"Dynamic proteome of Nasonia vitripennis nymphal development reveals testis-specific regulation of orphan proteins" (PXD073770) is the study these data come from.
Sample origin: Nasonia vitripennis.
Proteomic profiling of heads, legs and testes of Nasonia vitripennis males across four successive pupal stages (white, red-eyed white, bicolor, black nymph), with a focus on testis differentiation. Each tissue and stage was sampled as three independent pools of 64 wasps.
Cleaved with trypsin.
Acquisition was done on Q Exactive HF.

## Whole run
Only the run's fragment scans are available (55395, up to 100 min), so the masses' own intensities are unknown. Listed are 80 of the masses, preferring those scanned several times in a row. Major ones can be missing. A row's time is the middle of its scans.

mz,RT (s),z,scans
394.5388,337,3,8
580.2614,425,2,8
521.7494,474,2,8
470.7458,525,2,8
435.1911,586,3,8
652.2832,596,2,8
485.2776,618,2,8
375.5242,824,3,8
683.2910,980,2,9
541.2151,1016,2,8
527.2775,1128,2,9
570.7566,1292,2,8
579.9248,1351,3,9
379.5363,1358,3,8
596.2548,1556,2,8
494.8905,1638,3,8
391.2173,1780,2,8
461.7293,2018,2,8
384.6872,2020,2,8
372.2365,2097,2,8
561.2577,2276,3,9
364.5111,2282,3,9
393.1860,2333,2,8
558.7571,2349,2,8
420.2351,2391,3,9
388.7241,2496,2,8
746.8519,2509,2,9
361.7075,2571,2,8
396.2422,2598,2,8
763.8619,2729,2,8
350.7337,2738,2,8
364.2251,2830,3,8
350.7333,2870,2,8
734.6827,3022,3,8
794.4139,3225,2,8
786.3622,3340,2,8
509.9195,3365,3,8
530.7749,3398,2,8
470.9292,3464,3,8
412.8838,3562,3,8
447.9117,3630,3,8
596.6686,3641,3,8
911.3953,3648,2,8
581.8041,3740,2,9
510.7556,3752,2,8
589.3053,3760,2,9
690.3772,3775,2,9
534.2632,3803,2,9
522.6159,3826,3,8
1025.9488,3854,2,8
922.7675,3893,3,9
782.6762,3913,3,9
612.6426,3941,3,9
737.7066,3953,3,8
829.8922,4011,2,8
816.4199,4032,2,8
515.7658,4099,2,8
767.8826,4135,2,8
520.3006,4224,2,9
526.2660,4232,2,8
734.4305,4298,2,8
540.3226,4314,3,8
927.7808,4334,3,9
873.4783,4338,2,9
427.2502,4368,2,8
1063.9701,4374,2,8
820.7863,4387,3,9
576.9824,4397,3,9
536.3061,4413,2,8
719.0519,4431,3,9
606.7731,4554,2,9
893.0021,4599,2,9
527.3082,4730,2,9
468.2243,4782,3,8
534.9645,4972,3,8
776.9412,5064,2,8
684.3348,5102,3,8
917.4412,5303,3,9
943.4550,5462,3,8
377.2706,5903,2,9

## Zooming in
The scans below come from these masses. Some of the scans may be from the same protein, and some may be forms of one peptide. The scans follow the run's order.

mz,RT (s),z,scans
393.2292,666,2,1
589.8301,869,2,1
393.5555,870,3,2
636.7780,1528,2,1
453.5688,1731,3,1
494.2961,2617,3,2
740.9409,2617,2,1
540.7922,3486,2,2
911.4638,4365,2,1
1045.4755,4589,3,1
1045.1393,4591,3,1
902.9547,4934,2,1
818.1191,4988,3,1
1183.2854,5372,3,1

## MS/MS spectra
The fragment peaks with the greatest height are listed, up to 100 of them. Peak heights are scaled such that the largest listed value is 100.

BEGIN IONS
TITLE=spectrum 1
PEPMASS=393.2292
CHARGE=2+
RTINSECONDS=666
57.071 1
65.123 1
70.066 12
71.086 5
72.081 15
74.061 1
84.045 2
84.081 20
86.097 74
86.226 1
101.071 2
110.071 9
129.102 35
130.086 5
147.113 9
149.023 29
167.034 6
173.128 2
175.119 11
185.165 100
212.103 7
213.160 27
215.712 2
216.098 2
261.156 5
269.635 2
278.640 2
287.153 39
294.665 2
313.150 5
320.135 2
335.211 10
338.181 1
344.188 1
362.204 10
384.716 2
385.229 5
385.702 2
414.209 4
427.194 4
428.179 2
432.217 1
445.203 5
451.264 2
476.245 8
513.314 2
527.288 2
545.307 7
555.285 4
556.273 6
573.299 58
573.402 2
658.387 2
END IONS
Assignments: 185.165 is a2 | 86.097 is immonium L/I | 573.299 is y5 | 287.153 is y5(2+) | 129.102 is y1-H2O | 213.160 is b2 | 84.081 is immonium K-NH3 | 72.081 is immonium V | 70.066 is immonium P | 362.204 is y3 | 147.113 is y1 | 476.245 is y4 | 212.103 is internal PN | 556.273 is y5-NH3 | 313.150 is internal PNT | 261.156 is y2 | 130.086 is y1-NH3 | 427.194 is internal PNTN | 555.285 is y5-H2O | 278.640 is y5-NH3(2+) | 216.098 is internal NT | 384.716 is p-NH3(2+) | 74.061 is immonium T
Rank 1: IVPNTNK, secure
From: THAP4-like heme-binding domain-containing protein (A0A7M7QUU5)

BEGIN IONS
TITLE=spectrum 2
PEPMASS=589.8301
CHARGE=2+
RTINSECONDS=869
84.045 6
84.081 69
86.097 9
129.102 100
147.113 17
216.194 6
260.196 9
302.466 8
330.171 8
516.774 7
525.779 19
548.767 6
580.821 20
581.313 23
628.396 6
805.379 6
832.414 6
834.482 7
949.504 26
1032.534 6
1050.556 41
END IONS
Assignments: 129.102 is y1-H2O | 84.081 is immonium K-NH3 | 1050.556 is y9 | 949.504 is y8 | 581.313 is p-NH3(2+) | 580.821 is p-H2O(2+) | 525.779 is y9(2+) | 147.113 is y1 | 834.482 is y7 | 516.774 is b9(2+) | 1032.534 is b9
Rank 1: KTDTSVRPFK, probable
From: Epoxide hydrolase (100119048, A0A7M7G3T1)

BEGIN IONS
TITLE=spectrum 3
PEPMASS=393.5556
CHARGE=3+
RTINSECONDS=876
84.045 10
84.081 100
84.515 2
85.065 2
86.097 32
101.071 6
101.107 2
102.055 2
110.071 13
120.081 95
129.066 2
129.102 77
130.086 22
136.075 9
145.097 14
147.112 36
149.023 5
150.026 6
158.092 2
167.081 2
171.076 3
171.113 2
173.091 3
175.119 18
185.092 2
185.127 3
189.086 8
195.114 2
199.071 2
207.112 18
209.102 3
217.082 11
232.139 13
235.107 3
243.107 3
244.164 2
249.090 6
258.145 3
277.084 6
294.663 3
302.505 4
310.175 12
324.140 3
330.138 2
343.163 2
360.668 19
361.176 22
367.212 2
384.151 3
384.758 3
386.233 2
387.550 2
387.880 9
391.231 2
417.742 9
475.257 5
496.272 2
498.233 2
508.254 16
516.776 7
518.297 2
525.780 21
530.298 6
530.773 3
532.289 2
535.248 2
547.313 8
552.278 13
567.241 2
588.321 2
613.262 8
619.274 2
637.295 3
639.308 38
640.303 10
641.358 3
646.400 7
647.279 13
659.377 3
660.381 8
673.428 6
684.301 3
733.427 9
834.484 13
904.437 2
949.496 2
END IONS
Same neutral mass as scan 2, at another charge and at about the same time. Shared peaks include that scan's b9(2+), y1, y7, y8 and y9(2+).
Assignments: 84.081 is immonium K-NH3 | 120.081 is immonium F | 129.102 is y1-H2O | 147.112 is y1 | 130.086 is y1-NH3 | 525.780 is y9(2+) | 508.254 is b9-NH3(2+) | 834.484 is y7 | 417.742 is y7(2+) | 733.427 is y6 | 387.880 is p-NH3(3+) | 516.776 is b9(2+) | 646.400 is y5 | 530.298 is y4-NH3 | 475.257 is y8(2+) | 173.091 is b3(2+) | 949.496 is y8 | 101.107 is a1 | 387.550 is p-H2O(3+) | 391.231 is y3
Rank 1: KTDTSVRPFK, secure
From: Epoxide hydrolase (100119048, A0A7M7G3T1)

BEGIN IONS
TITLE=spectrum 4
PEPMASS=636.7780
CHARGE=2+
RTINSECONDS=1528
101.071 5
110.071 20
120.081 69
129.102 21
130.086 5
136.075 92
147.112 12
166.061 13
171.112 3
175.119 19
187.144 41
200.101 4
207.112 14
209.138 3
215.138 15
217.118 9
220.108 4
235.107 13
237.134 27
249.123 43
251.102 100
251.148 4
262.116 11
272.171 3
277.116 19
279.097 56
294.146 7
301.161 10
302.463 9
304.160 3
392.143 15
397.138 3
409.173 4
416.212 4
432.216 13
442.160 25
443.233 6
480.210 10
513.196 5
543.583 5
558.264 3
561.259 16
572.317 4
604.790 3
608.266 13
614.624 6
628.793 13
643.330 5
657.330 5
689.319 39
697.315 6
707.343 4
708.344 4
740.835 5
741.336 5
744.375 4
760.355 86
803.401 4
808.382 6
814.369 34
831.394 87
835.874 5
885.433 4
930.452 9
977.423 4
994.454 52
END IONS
Assignments: 251.102 is a2 | 136.075 is immonium Y | 831.394 is y7 | 760.355 is y6 | 279.097 is b2 | 994.454 is y8 | 689.319 is y5 | 814.369 is y7-NH3 | 442.160 is b3 | 175.119 is y1 | 561.259 is y4 | 207.112 is internal YA-CO | 432.216 is y3 | 235.107 is internal YA | 513.196 is b4 | 101.071 is immonium Q | 200.101 is internal AQ | 977.423 is y8-NH3 | 304.160 is y2
Rank 1: DYYAAQEQER, secure
From: Epoxide hydrolase (100119048, A0A7M7G3T1)
Probable co-eluting peptide: FEDATVQADM(+15.99)K (2+, m/z 635.78): 147.112 is y1 | 277.116 is b2 | 294.146 is y2 | 392.143 is b3 | 409.173 is y3 | 480.210 is y4 | 608.266 is y5 | 808.382 is y7

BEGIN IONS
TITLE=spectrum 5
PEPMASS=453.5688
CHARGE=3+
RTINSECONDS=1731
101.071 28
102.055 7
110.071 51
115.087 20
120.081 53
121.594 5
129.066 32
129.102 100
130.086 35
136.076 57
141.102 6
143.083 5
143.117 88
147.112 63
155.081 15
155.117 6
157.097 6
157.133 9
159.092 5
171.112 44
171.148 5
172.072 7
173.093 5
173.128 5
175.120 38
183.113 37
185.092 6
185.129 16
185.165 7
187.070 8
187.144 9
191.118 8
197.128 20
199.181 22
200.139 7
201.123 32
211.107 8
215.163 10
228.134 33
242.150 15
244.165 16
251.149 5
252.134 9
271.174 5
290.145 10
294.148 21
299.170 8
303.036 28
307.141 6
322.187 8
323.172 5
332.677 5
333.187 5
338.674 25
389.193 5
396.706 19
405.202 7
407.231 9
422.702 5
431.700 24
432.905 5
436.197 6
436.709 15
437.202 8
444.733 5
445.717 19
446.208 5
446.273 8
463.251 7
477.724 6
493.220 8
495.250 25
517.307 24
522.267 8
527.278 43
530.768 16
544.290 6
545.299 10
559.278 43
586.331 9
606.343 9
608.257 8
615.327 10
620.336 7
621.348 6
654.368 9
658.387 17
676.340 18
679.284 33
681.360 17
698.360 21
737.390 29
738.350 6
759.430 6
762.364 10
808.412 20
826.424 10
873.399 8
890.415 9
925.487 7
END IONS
Assignments: 129.102 is y1-H2O | 147.112 is y1 | 110.071 is immonium H | 527.278 is y10-CH4SO(2+) | 559.278 is y10(2+) | 130.086 is y1-NH3 | 228.134 is internal GLG | 129.066 is b2 | 101.071 is a2 | 495.250 is y8(2+) | 294.148 is y2 | 698.360 is y6-CH4SO | 445.717 is y7(2+) | 530.768 is y9(2+) | 242.150 is b3 | 615.327 is y5 | 762.364 is y6 | 826.424 is y7-CH4SO | 890.415 is y7 | 407.231 is y3 | 437.202 is y7-NH3(2+) | 299.170 is b4 | 873.399 is y7-NH3 | 322.187 is internal AHL | 463.251 is y8-CH4SO(2+) | 925.487 is y8-CH4SO | 544.290 is y4 | 446.208 is internal AVQM(+15.99) | 271.174 is a4
Rank 1: AGLGAVQM(+15.99)AHLM(+15.99)K, secure
From: Epoxide hydrolase (100119048, A0A7M7G3T1)

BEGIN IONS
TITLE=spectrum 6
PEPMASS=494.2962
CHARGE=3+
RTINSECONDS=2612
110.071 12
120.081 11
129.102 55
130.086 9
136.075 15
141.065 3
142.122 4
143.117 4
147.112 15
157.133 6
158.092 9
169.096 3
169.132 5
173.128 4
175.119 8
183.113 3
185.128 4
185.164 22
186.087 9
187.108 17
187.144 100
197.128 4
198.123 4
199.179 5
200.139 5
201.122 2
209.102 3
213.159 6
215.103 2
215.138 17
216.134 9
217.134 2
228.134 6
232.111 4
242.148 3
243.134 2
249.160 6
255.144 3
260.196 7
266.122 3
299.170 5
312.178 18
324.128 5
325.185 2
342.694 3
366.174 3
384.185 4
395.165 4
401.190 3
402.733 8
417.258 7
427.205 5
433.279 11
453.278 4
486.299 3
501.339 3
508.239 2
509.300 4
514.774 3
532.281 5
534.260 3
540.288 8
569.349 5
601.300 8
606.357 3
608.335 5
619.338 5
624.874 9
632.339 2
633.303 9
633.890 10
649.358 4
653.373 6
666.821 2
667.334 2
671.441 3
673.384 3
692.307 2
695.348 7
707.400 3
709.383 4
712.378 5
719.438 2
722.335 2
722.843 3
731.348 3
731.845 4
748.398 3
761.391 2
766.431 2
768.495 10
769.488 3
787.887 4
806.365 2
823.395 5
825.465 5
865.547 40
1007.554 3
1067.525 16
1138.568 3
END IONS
Assignments: 187.144 is a2 | 129.102 is y1-H2O | 865.547 is y8 | 215.138 is b2 | 147.112 is y1 | 433.279 is y8(2+) | 768.495 is y7 | 130.086 is y1-NH3 | 260.196 is y2 | 569.349 is y11(2+) | 197.128 is b2-H2O | 501.339 is y4 | 606.357 is internal PPAVLQ | 671.441 is y6
Rank 1: TIEGSKPPAVLQIK, secure
From: THAP4-like heme-binding domain-containing protein (A0A7M7QUU5)

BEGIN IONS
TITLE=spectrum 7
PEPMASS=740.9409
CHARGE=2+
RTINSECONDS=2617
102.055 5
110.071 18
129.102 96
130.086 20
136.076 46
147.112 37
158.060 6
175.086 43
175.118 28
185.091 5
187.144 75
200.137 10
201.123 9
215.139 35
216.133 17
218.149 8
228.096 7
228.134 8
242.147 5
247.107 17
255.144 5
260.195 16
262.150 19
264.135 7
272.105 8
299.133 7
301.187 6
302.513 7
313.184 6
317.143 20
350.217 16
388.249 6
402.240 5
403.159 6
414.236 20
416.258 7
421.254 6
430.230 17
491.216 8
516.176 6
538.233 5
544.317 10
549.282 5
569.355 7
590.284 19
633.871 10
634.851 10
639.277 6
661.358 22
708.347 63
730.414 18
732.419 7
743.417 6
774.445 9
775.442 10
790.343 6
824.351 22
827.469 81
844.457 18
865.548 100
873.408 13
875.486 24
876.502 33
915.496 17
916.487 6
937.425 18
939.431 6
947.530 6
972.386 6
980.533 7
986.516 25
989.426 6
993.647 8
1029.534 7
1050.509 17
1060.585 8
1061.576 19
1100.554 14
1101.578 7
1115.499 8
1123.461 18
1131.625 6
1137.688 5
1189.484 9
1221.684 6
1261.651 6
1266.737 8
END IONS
The same neutral mass as scan 6, at another charge and at about the same time. The peaks in common include that scan's b2, y1, y2, y8 and y11(2+).
Assignments: 865.548 is y8 | 129.102 is y1-H2O | 187.144 is a2 | 147.112 is y1 | 215.139 is b2 | 130.086 is y1-NH3 | 260.195 is y2 | 633.871 is y12(2+) | 1266.737 is y12 | 993.647 is y9 | 732.419 is p-NH3(2+) | 569.355 is y11(2+) | 980.533 is b10 | 313.184 is internal SKP | 1221.684 is b12 | 388.249 is y3 | 102.055 is immonium E | 1137.688 is y11
Rank 1: TIEGSKPPAVLQIK, secure
From: THAP4-like heme-binding domain-containing protein (A0A7M7QUU5)

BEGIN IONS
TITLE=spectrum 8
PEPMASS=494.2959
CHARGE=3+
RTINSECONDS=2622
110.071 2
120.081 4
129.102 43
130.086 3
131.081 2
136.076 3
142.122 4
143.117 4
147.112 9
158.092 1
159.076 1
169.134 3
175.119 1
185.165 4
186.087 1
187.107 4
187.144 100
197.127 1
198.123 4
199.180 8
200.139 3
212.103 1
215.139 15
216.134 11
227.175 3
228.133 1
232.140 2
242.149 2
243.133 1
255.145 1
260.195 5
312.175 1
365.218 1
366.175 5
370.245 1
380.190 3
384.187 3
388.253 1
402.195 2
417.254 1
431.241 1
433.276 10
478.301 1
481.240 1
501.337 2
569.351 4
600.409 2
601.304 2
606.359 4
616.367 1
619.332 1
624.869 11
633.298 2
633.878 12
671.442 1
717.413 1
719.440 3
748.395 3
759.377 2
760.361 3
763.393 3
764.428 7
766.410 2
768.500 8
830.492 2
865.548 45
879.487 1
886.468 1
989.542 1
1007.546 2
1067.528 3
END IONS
Same precursor as scan 6 and at about the same time. Recurring here: scan 6's y1, y2, y4, y6, y7, y8, y8(2+) and y11(2+).
Assignments: 187.144 is a2 | 865.548 is y8 | 129.102 is y1-H2O | 215.139 is b2 | 633.878 is y12(2+) | 624.869 is y12-H2O(2+) | 216.134 is internal SK | 433.276 is y8(2+) | 147.112 is y1 | 768.500 is y7 | 260.195 is y2 | 198.123 is internal SK-H2O | 569.351 is y11(2+) | 606.359 is internal PPAVLQ | 130.086 is y1-NH3 | 242.149 is internal LQ | 501.337 is y4 | 600.409 is y5 | 402.195 is internal EGSK | 243.133 is internal IE | 478.301 is internal PPAVL | 197.127 is b2-H2O | 365.218 is internal PPAV | 388.253 is y3 | 370.245 is y3-H2O | 671.442 is y6
Rank 1: TIEGSKPPAVLQIK, secure
From: THAP4-like heme-binding domain-containing protein (A0A7M7QUU5)

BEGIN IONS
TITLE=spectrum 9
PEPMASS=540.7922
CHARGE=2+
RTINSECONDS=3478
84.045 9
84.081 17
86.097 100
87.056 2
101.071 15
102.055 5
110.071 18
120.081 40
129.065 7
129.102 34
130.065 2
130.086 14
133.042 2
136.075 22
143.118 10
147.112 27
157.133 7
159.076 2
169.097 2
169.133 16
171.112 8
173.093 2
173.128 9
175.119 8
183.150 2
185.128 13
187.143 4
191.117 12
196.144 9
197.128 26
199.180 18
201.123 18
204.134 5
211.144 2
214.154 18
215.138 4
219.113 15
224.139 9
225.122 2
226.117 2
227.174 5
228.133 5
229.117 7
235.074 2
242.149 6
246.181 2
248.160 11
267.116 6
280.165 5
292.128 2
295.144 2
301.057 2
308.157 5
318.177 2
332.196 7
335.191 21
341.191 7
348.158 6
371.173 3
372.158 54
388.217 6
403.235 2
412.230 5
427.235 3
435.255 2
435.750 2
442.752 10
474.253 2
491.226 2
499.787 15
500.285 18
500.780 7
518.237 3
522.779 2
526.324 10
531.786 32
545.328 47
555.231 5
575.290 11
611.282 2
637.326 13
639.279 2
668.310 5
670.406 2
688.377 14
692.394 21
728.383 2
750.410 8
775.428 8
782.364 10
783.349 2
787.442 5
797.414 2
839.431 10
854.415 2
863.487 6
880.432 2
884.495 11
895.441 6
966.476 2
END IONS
Assignments: 86.097 is immonium L/I | 372.158 is b3-NH3 | 545.328 is y5 | 120.081 is immonium F | 129.102 is y1-H2O | 531.786 is p-H2O(2+) | 147.112 is y1 | 692.394 is y6 | 335.191 is y3 | 201.123 is internal LS | 214.154 is a2 | 84.081 is immonium K-NH3 | 101.071 is a1 | 130.086 is y1-NH3 | 248.160 is y2 | 839.431 is y7 | 84.045 is immonium Q-NH3 | 173.128 is internal LS-CO | 224.139 is b2-H2O | 775.428 is y7-CH4SO | 242.149 is b2 | 518.237 is b4-H2O | 371.173 is b3-H2O | 225.122 is b2-NH3 | 728.383 is b6-H2O | 183.150 is internal PL-CO | 211.144 is internal PL
Rank 1: QLM(+15.99)FPLSTK, secure
From: Epoxide hydrolase (100119048, A0A7M7G3T1)
Probable co-eluting peptide: M(+15.99)SLYGAVPVLYAHGK (3+, m/z 541.28): 204.134 is y2 | 235.074 is b2 | 341.191 is y3 | 348.158 is b3 | 412.230 is y4 | 575.290 is y5 | 639.279 is b6 | 688.377 is y6 | 787.442 is y7 | 884.495 is y8

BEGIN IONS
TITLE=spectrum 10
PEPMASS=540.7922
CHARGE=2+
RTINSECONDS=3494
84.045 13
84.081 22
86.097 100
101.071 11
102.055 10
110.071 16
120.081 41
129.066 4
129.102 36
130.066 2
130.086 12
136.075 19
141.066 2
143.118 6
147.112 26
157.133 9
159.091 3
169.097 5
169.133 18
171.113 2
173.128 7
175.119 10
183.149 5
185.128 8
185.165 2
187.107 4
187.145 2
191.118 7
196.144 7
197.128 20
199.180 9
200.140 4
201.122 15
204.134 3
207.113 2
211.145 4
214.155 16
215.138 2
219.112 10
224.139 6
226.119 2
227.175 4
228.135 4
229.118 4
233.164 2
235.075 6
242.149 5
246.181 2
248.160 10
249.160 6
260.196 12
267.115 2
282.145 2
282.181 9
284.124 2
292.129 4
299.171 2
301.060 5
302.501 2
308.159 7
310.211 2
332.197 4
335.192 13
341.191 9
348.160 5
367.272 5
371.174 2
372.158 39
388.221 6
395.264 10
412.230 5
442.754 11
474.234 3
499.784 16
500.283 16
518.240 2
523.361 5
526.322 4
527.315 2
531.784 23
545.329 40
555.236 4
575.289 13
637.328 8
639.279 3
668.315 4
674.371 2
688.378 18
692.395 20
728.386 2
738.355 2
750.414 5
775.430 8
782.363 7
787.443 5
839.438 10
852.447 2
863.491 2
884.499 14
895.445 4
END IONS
Same precursor as scan 9 and at about the same time. Shared peaks include that scan's b2, y1, y2, y3, y5, y6 and y7.
Assignments: 86.097 is immonium L/I | 120.081 is immonium F | 545.329 is y5 | 372.158 is b3-NH3 | 129.102 is y1-H2O | 147.112 is y1 | 531.784 is p-H2O(2+) | 84.081 is immonium K-NH3 | 692.395 is y6 | 214.155 is a2 | 201.122 is internal LS | 335.192 is y3 | 84.045 is immonium Q-NH3 | 130.086 is y1-NH3 | 101.071 is a1 | 839.438 is y7 | 248.160 is y2 | 775.430 is y7-CH4SO | 173.128 is internal LS-CO | 224.139 is b2-H2O | 242.149 is b2 | 183.149 is internal PL-CO | 211.145 is internal PL | 518.240 is b4-H2O | 371.174 is b3-H2O | 527.315 is y5-H2O
Rank 1: QLM(+15.99)FPLSTK, secure
From: Epoxide hydrolase (100119048, A0A7M7G3T1)
Probable co-eluting peptide: M(+15.99)SLYGAVPVLYAHGK (3+, m/z 541.28): 204.134 is y2 | 235.075 is b2 | 341.191 is y3 | 348.160 is b3 | 412.230 is y4 | 575.289 is y5 | 639.279 is b6 | 688.378 is y6 | 787.443 is y7 | 884.499 is y8

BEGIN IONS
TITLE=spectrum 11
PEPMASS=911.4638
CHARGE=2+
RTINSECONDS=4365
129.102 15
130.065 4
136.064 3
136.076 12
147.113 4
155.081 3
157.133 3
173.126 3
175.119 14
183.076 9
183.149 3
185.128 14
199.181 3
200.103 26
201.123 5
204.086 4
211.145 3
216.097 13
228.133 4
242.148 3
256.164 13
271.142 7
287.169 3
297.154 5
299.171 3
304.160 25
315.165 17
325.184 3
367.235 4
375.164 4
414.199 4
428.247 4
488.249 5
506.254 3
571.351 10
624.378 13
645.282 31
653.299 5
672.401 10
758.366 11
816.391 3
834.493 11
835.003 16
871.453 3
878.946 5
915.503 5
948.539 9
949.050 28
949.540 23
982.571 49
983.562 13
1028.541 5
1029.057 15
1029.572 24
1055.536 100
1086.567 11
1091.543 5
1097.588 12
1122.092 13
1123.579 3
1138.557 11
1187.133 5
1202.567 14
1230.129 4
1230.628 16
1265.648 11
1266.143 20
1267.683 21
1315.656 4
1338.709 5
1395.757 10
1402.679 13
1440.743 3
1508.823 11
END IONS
Assignments: 1055.536 is y9 | 645.282 is y5 | 304.160 is y2 | 185.128 is b2 | 1202.567 is y10 | 175.119 is y1 | 1402.679 is y12 | 256.164 is b3 | 136.076 is immonium Y | 758.366 is y6 | 488.249 is b5-H2O | 1315.656 is y11 | 871.453 is y7 | 506.254 is b5 | 157.133 is a2
Rank 1: IAAYSLM(+15.99)PSLLPEDER isolated at M+1, secure
From: Epoxide hydrolase (100119048, A0A7M7G3T1)

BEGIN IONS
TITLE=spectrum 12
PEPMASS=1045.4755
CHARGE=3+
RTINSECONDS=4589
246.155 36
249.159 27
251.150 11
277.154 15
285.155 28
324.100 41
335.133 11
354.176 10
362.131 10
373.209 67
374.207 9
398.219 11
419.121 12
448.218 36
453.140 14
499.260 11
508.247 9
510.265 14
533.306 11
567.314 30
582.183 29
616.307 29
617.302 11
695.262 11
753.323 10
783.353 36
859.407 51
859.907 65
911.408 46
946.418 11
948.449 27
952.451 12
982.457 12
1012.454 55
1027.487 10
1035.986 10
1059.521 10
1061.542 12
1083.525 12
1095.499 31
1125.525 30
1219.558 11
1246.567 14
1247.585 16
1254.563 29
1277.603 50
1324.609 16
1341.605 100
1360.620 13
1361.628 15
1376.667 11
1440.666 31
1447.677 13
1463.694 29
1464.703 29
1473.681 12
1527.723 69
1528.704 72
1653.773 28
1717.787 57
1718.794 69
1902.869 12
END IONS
Assignments: 1718.794 is y14 isotope | 373.209 is y3 | 859.907 is y14(2+) isotope | 1717.787 is y14 | 859.407 is y14(2+) | 324.100 is b2 | 1095.499 is y19(2+) | 582.183 is b4 | 1361.628 is y11 isotope | 1246.567 is y10 | 453.140 is b3 | 510.265 is y4 | 1360.620 is y11 | 982.457 is y8 | 1473.681 is y12 | 1902.869 is y16 | 419.121 is internal C(+57.02)EE | 1083.525 is y9 | 1219.558 is y21(2+) | 695.262 is b5
Rank 1: YC(+57.02)EEITFSSIGQPM(+15.99)LNYTAQSWHPEK isolated at M+2, secure
From: THAP4-like heme-binding domain-containing protein (A0A7M7QUU5)

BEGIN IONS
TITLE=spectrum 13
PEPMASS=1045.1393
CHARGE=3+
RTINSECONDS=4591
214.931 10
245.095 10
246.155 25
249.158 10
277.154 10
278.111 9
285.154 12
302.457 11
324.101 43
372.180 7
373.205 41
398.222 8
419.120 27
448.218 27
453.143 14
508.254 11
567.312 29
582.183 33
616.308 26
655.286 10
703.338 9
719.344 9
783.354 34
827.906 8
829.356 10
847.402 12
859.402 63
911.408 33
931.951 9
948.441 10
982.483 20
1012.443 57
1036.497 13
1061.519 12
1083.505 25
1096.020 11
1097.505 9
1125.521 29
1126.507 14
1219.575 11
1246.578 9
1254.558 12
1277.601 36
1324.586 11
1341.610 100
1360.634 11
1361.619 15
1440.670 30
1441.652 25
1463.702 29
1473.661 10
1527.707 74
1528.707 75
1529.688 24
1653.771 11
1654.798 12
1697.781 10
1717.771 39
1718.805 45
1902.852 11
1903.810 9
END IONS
Assignments: 859.402 is y14(2+) | 324.101 is b2 | 373.205 is y3 | 1717.771 is y14 | 582.183 is b4 | 419.120 is internal C(+57.02)EE | 1083.505 is y9 | 982.483 is y8 | 453.143 is b3 | 1219.575 is y21(2+) | 1360.634 is y11 | 1902.852 is y16 | 1246.578 is y10
Rank 1: YC(+57.02)EEITFSSIGQPM(+15.99)LNYTAQSWHPEK isolated at M+1, probable
From: THAP4-like heme-binding domain-containing protein (A0A7M7QUU5)

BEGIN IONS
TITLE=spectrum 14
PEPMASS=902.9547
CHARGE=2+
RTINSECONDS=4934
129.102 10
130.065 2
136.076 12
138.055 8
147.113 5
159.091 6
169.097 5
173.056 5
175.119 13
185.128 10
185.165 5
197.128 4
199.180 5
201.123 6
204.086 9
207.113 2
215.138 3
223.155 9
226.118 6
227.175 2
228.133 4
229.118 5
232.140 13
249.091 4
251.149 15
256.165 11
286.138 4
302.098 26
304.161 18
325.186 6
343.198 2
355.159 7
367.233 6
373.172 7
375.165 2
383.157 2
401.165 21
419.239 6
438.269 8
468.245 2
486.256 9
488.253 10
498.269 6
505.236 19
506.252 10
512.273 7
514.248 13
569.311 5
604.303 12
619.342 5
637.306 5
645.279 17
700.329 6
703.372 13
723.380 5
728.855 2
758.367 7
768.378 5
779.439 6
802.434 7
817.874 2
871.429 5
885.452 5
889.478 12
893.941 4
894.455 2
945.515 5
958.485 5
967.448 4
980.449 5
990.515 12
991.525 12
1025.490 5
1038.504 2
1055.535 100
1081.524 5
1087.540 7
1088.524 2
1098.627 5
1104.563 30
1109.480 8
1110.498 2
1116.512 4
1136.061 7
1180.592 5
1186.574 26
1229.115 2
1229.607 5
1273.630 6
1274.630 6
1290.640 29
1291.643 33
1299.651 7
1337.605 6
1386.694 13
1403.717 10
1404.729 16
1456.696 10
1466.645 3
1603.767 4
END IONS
Assignments: 1055.535 is y9 | 1186.574 is y10 | 304.161 is y2 | 645.279 is y5 | 175.119 is y1 | 1386.694 is y12 | 136.076 is immonium Y | 256.165 is b3 | 488.253 is b5-H2O | 506.252 is b5 | 185.128 is b2 | 758.367 is y6 | 1299.651 is y11 | 619.342 is b6 | 958.485 is y8 | 1603.767 is y14-NH3 | 894.455 is p-NH3(2+) | 1038.504 is y9-NH3
Rank 1: IAAYSLMPSLLPEDER, probable
From: Epoxide hydrolase (100119048, A0A7M7G3T1)

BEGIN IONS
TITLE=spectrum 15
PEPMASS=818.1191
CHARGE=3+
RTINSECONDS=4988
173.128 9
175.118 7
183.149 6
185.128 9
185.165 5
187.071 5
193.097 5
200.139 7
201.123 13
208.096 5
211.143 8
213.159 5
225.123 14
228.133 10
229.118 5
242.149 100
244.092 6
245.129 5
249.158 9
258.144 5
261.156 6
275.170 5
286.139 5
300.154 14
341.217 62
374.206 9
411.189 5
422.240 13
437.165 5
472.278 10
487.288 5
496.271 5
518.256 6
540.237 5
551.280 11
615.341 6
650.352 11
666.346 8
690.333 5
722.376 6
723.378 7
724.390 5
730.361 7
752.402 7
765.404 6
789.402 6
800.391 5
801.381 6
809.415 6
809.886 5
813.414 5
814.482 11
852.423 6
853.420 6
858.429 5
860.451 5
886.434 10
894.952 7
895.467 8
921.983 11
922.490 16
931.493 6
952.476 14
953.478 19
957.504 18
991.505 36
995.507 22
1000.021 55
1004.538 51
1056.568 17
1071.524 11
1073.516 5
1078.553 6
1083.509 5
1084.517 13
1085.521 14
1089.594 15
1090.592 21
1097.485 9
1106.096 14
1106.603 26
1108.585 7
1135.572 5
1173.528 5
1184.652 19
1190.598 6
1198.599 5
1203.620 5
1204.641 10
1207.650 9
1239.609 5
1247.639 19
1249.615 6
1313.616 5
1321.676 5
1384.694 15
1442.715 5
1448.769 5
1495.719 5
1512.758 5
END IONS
Assignments: 242.149 is b2 | 341.217 is b3 | 1000.021 is y17(2+) | 1004.538 is y9 | 991.505 is y17-NH3(2+) | 1106.603 is y19(2+) isotope | 1247.639 is y11 | 1056.568 is y18(2+) | 1384.694 is y12 | 1089.594 is b19(2+) | 1106.096 is y19(2+) | 225.123 is b2-NH3 | 422.240 is y3 | 201.123 is internal SI | 551.280 is y4 | 650.352 is y5 | 228.133 is internal QV | 886.434 is y15-NH3(2+) | 374.206 is internal PLY | 173.128 is internal SI-CO | 211.143 is internal LP | 200.139 is internal QV-CO | 752.402 is internal PLYLQH | 894.952 is y15(2+) | 183.149 is internal LP-CO | 258.144 is y2-NH3 | 1512.758 is y13 | 185.165 is internal VL-CO | 213.159 is internal VL | 229.118 is internal VE | 487.288 is internal LPLY | 275.170 is y2 | 813.414 is y14(2+) | 1495.719 is y13-NH3
Rank 1: IQVLPLYLQHGWPGSIVEFQK, secure
From: Epoxide hydrolase (100119048, A0A7M7G3T1)

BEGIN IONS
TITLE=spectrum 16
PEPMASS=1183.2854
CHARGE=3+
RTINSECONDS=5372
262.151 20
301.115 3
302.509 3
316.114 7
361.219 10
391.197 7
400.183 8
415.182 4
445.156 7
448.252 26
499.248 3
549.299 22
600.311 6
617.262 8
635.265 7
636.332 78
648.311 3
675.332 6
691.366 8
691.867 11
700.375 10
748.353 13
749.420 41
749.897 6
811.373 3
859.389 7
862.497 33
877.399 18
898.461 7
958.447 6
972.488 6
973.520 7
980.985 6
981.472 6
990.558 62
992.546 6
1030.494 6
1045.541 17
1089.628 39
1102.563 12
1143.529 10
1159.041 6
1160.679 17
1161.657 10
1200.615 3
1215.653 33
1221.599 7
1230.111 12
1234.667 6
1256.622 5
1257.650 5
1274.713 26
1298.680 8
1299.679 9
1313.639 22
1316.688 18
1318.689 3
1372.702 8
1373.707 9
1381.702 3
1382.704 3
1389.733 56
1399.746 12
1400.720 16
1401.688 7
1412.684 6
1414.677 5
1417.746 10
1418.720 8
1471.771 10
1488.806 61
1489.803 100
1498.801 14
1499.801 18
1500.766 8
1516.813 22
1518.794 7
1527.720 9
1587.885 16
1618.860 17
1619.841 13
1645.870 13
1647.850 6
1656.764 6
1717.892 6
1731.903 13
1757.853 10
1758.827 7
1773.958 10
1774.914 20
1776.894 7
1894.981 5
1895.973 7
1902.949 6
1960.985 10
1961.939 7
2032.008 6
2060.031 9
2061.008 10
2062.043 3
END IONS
Assignments: 636.332 is y6 | 990.558 is y9 | 1488.806 is y14 | 1389.733 is y13 | 749.420 is y7 | 1089.628 is y10 | 1215.653 is b11 | 862.497 is y8 | 448.252 is y4 | 1274.713 is y12 | 1516.813 is b14 | 549.299 is y5 | 1774.914 is b16 | 262.151 is y2 | 1499.801 is b14-NH3 | 1316.688 is b12 | 1160.679 is y11 | 1045.541 is b9 | 1400.720 is b13-NH3 | 1587.885 is y15 | 1498.801 is b14-H2O | 1645.870 is b15 | 1230.111 is b23(2+) | 1399.746 is b13-H2O | 1102.563 is b10 | 1773.958 is y17 | 1960.985 is b18 | 1417.746 is b13 | 1471.771 is y14-NH3 | 700.375 is b13-H2O(2+) | 1757.853 is b16-NH3 | 361.219 is y3 | 2060.031 is b19 | 1373.707 is y26-H2O(2+) | 1299.679 is b12-NH3 | 400.183 is internal VDNA | 1298.680 is b12-H2O | 1372.702 is y13-NH3 | 316.114 is internal EEG | 445.156 is internal EEGE | 1221.599 is b23-NH3(2+) | 973.520 is y9-NH3 | 980.985 is b18(2+) | 972.488 is b18-NH3(2+) | 749.897 is b14-H2O(2+) | 2032.008 is y19 | 1902.949 is y18 | 415.182 is internal VEEG | 301.115 is internal DNA | 1382.704 is y26(2+)
Rank 1: VSLFLSHNFGLTTVEEGEVVDNAVQLLSTSVSR, secure
From: THAP4-like heme-binding domain-containing protein (A0A7M7QUU5)
Probable co-eluting peptide: SDPATYLEPSALQDLYLGWVK (2+, m/z 1183.60): 635.265 is b6 | 748.353 is b7 | 877.399 is b8 | 1489.803 is y13

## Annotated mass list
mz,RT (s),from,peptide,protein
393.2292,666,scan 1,IVPNTNK,THAP4-like heme-binding domain-containing protein (A0A7M7QUU5)
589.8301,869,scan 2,KTDTSVRPFK,Epoxide hydrolase (A0A7M7G3T1)
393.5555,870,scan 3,KTDTSVRPFK,Epoxide hydrolase (A0A7M7G3T1)
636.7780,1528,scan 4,DYYAAQEQER,Epoxide hydrolase (A0A7M7G3T1)
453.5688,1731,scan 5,AGLGAVQM(+15.99)AHLM(+15.99)K,Epoxide hydrolase (A0A7M7G3T1)
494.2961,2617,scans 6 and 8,TIEGSKPPAVLQIK,THAP4-like heme-binding domain-containing protein (A0A7M7QUU5)
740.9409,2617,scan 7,TIEGSKPPAVLQIK,THAP4-like heme-binding domain-containing protein (A0A7M7QUU5)
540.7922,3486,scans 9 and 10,QLM(+15.99)FPLSTK,Epoxide hydrolase (A0A7M7G3T1)
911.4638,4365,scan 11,IAAYSLM(+15.99)PSLLPEDER isolated at M+1,Epoxide hydrolase (A0A7M7G3T1)
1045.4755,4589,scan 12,YC(+57.02)EEITFSSIGQPM(+15.99)LNYTAQSWHPEK isolated at M+2,THAP4-like heme-binding domain-containing protein (A0A7M7QUU5)
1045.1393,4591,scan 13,YC(+57.02)EEITFSSIGQPM(+15.99)LNYTAQSWHPEK isolated at M+1,THAP4-like heme-binding domain-containing protein (A0A7M7QUU5)
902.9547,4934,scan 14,IAAYSLMPSLLPEDER,Epoxide hydrolase (A0A7M7G3T1)
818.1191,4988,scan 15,IQVLPLYLQHGWPGSIVEFQK,Epoxide hydrolase (A0A7M7G3T1)
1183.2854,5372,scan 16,VSLFLSHNFGLTTVEEGEVVDNAVQLLSTSVSR,THAP4-like heme-binding domain-containing protein (A0A7M7QUU5)

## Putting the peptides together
- Scans 1, 6, 7, 8, 12, 13 and 16: 4 peptides of THAP4-like heme-binding domain-containing protein (A0A7M7QUU5). These scans cover residues 38-63 and 76-129 of its 170 residues.
- Scans 2, 3, 4, 5, 9, 10, 11, 14 and 15: 6 peptides of Epoxide hydrolase (100119048, A0A7M7G3T1). These scans cover residues 44-53, 142-162, 197-209, 262-286 and 451-460 of its 466 residues.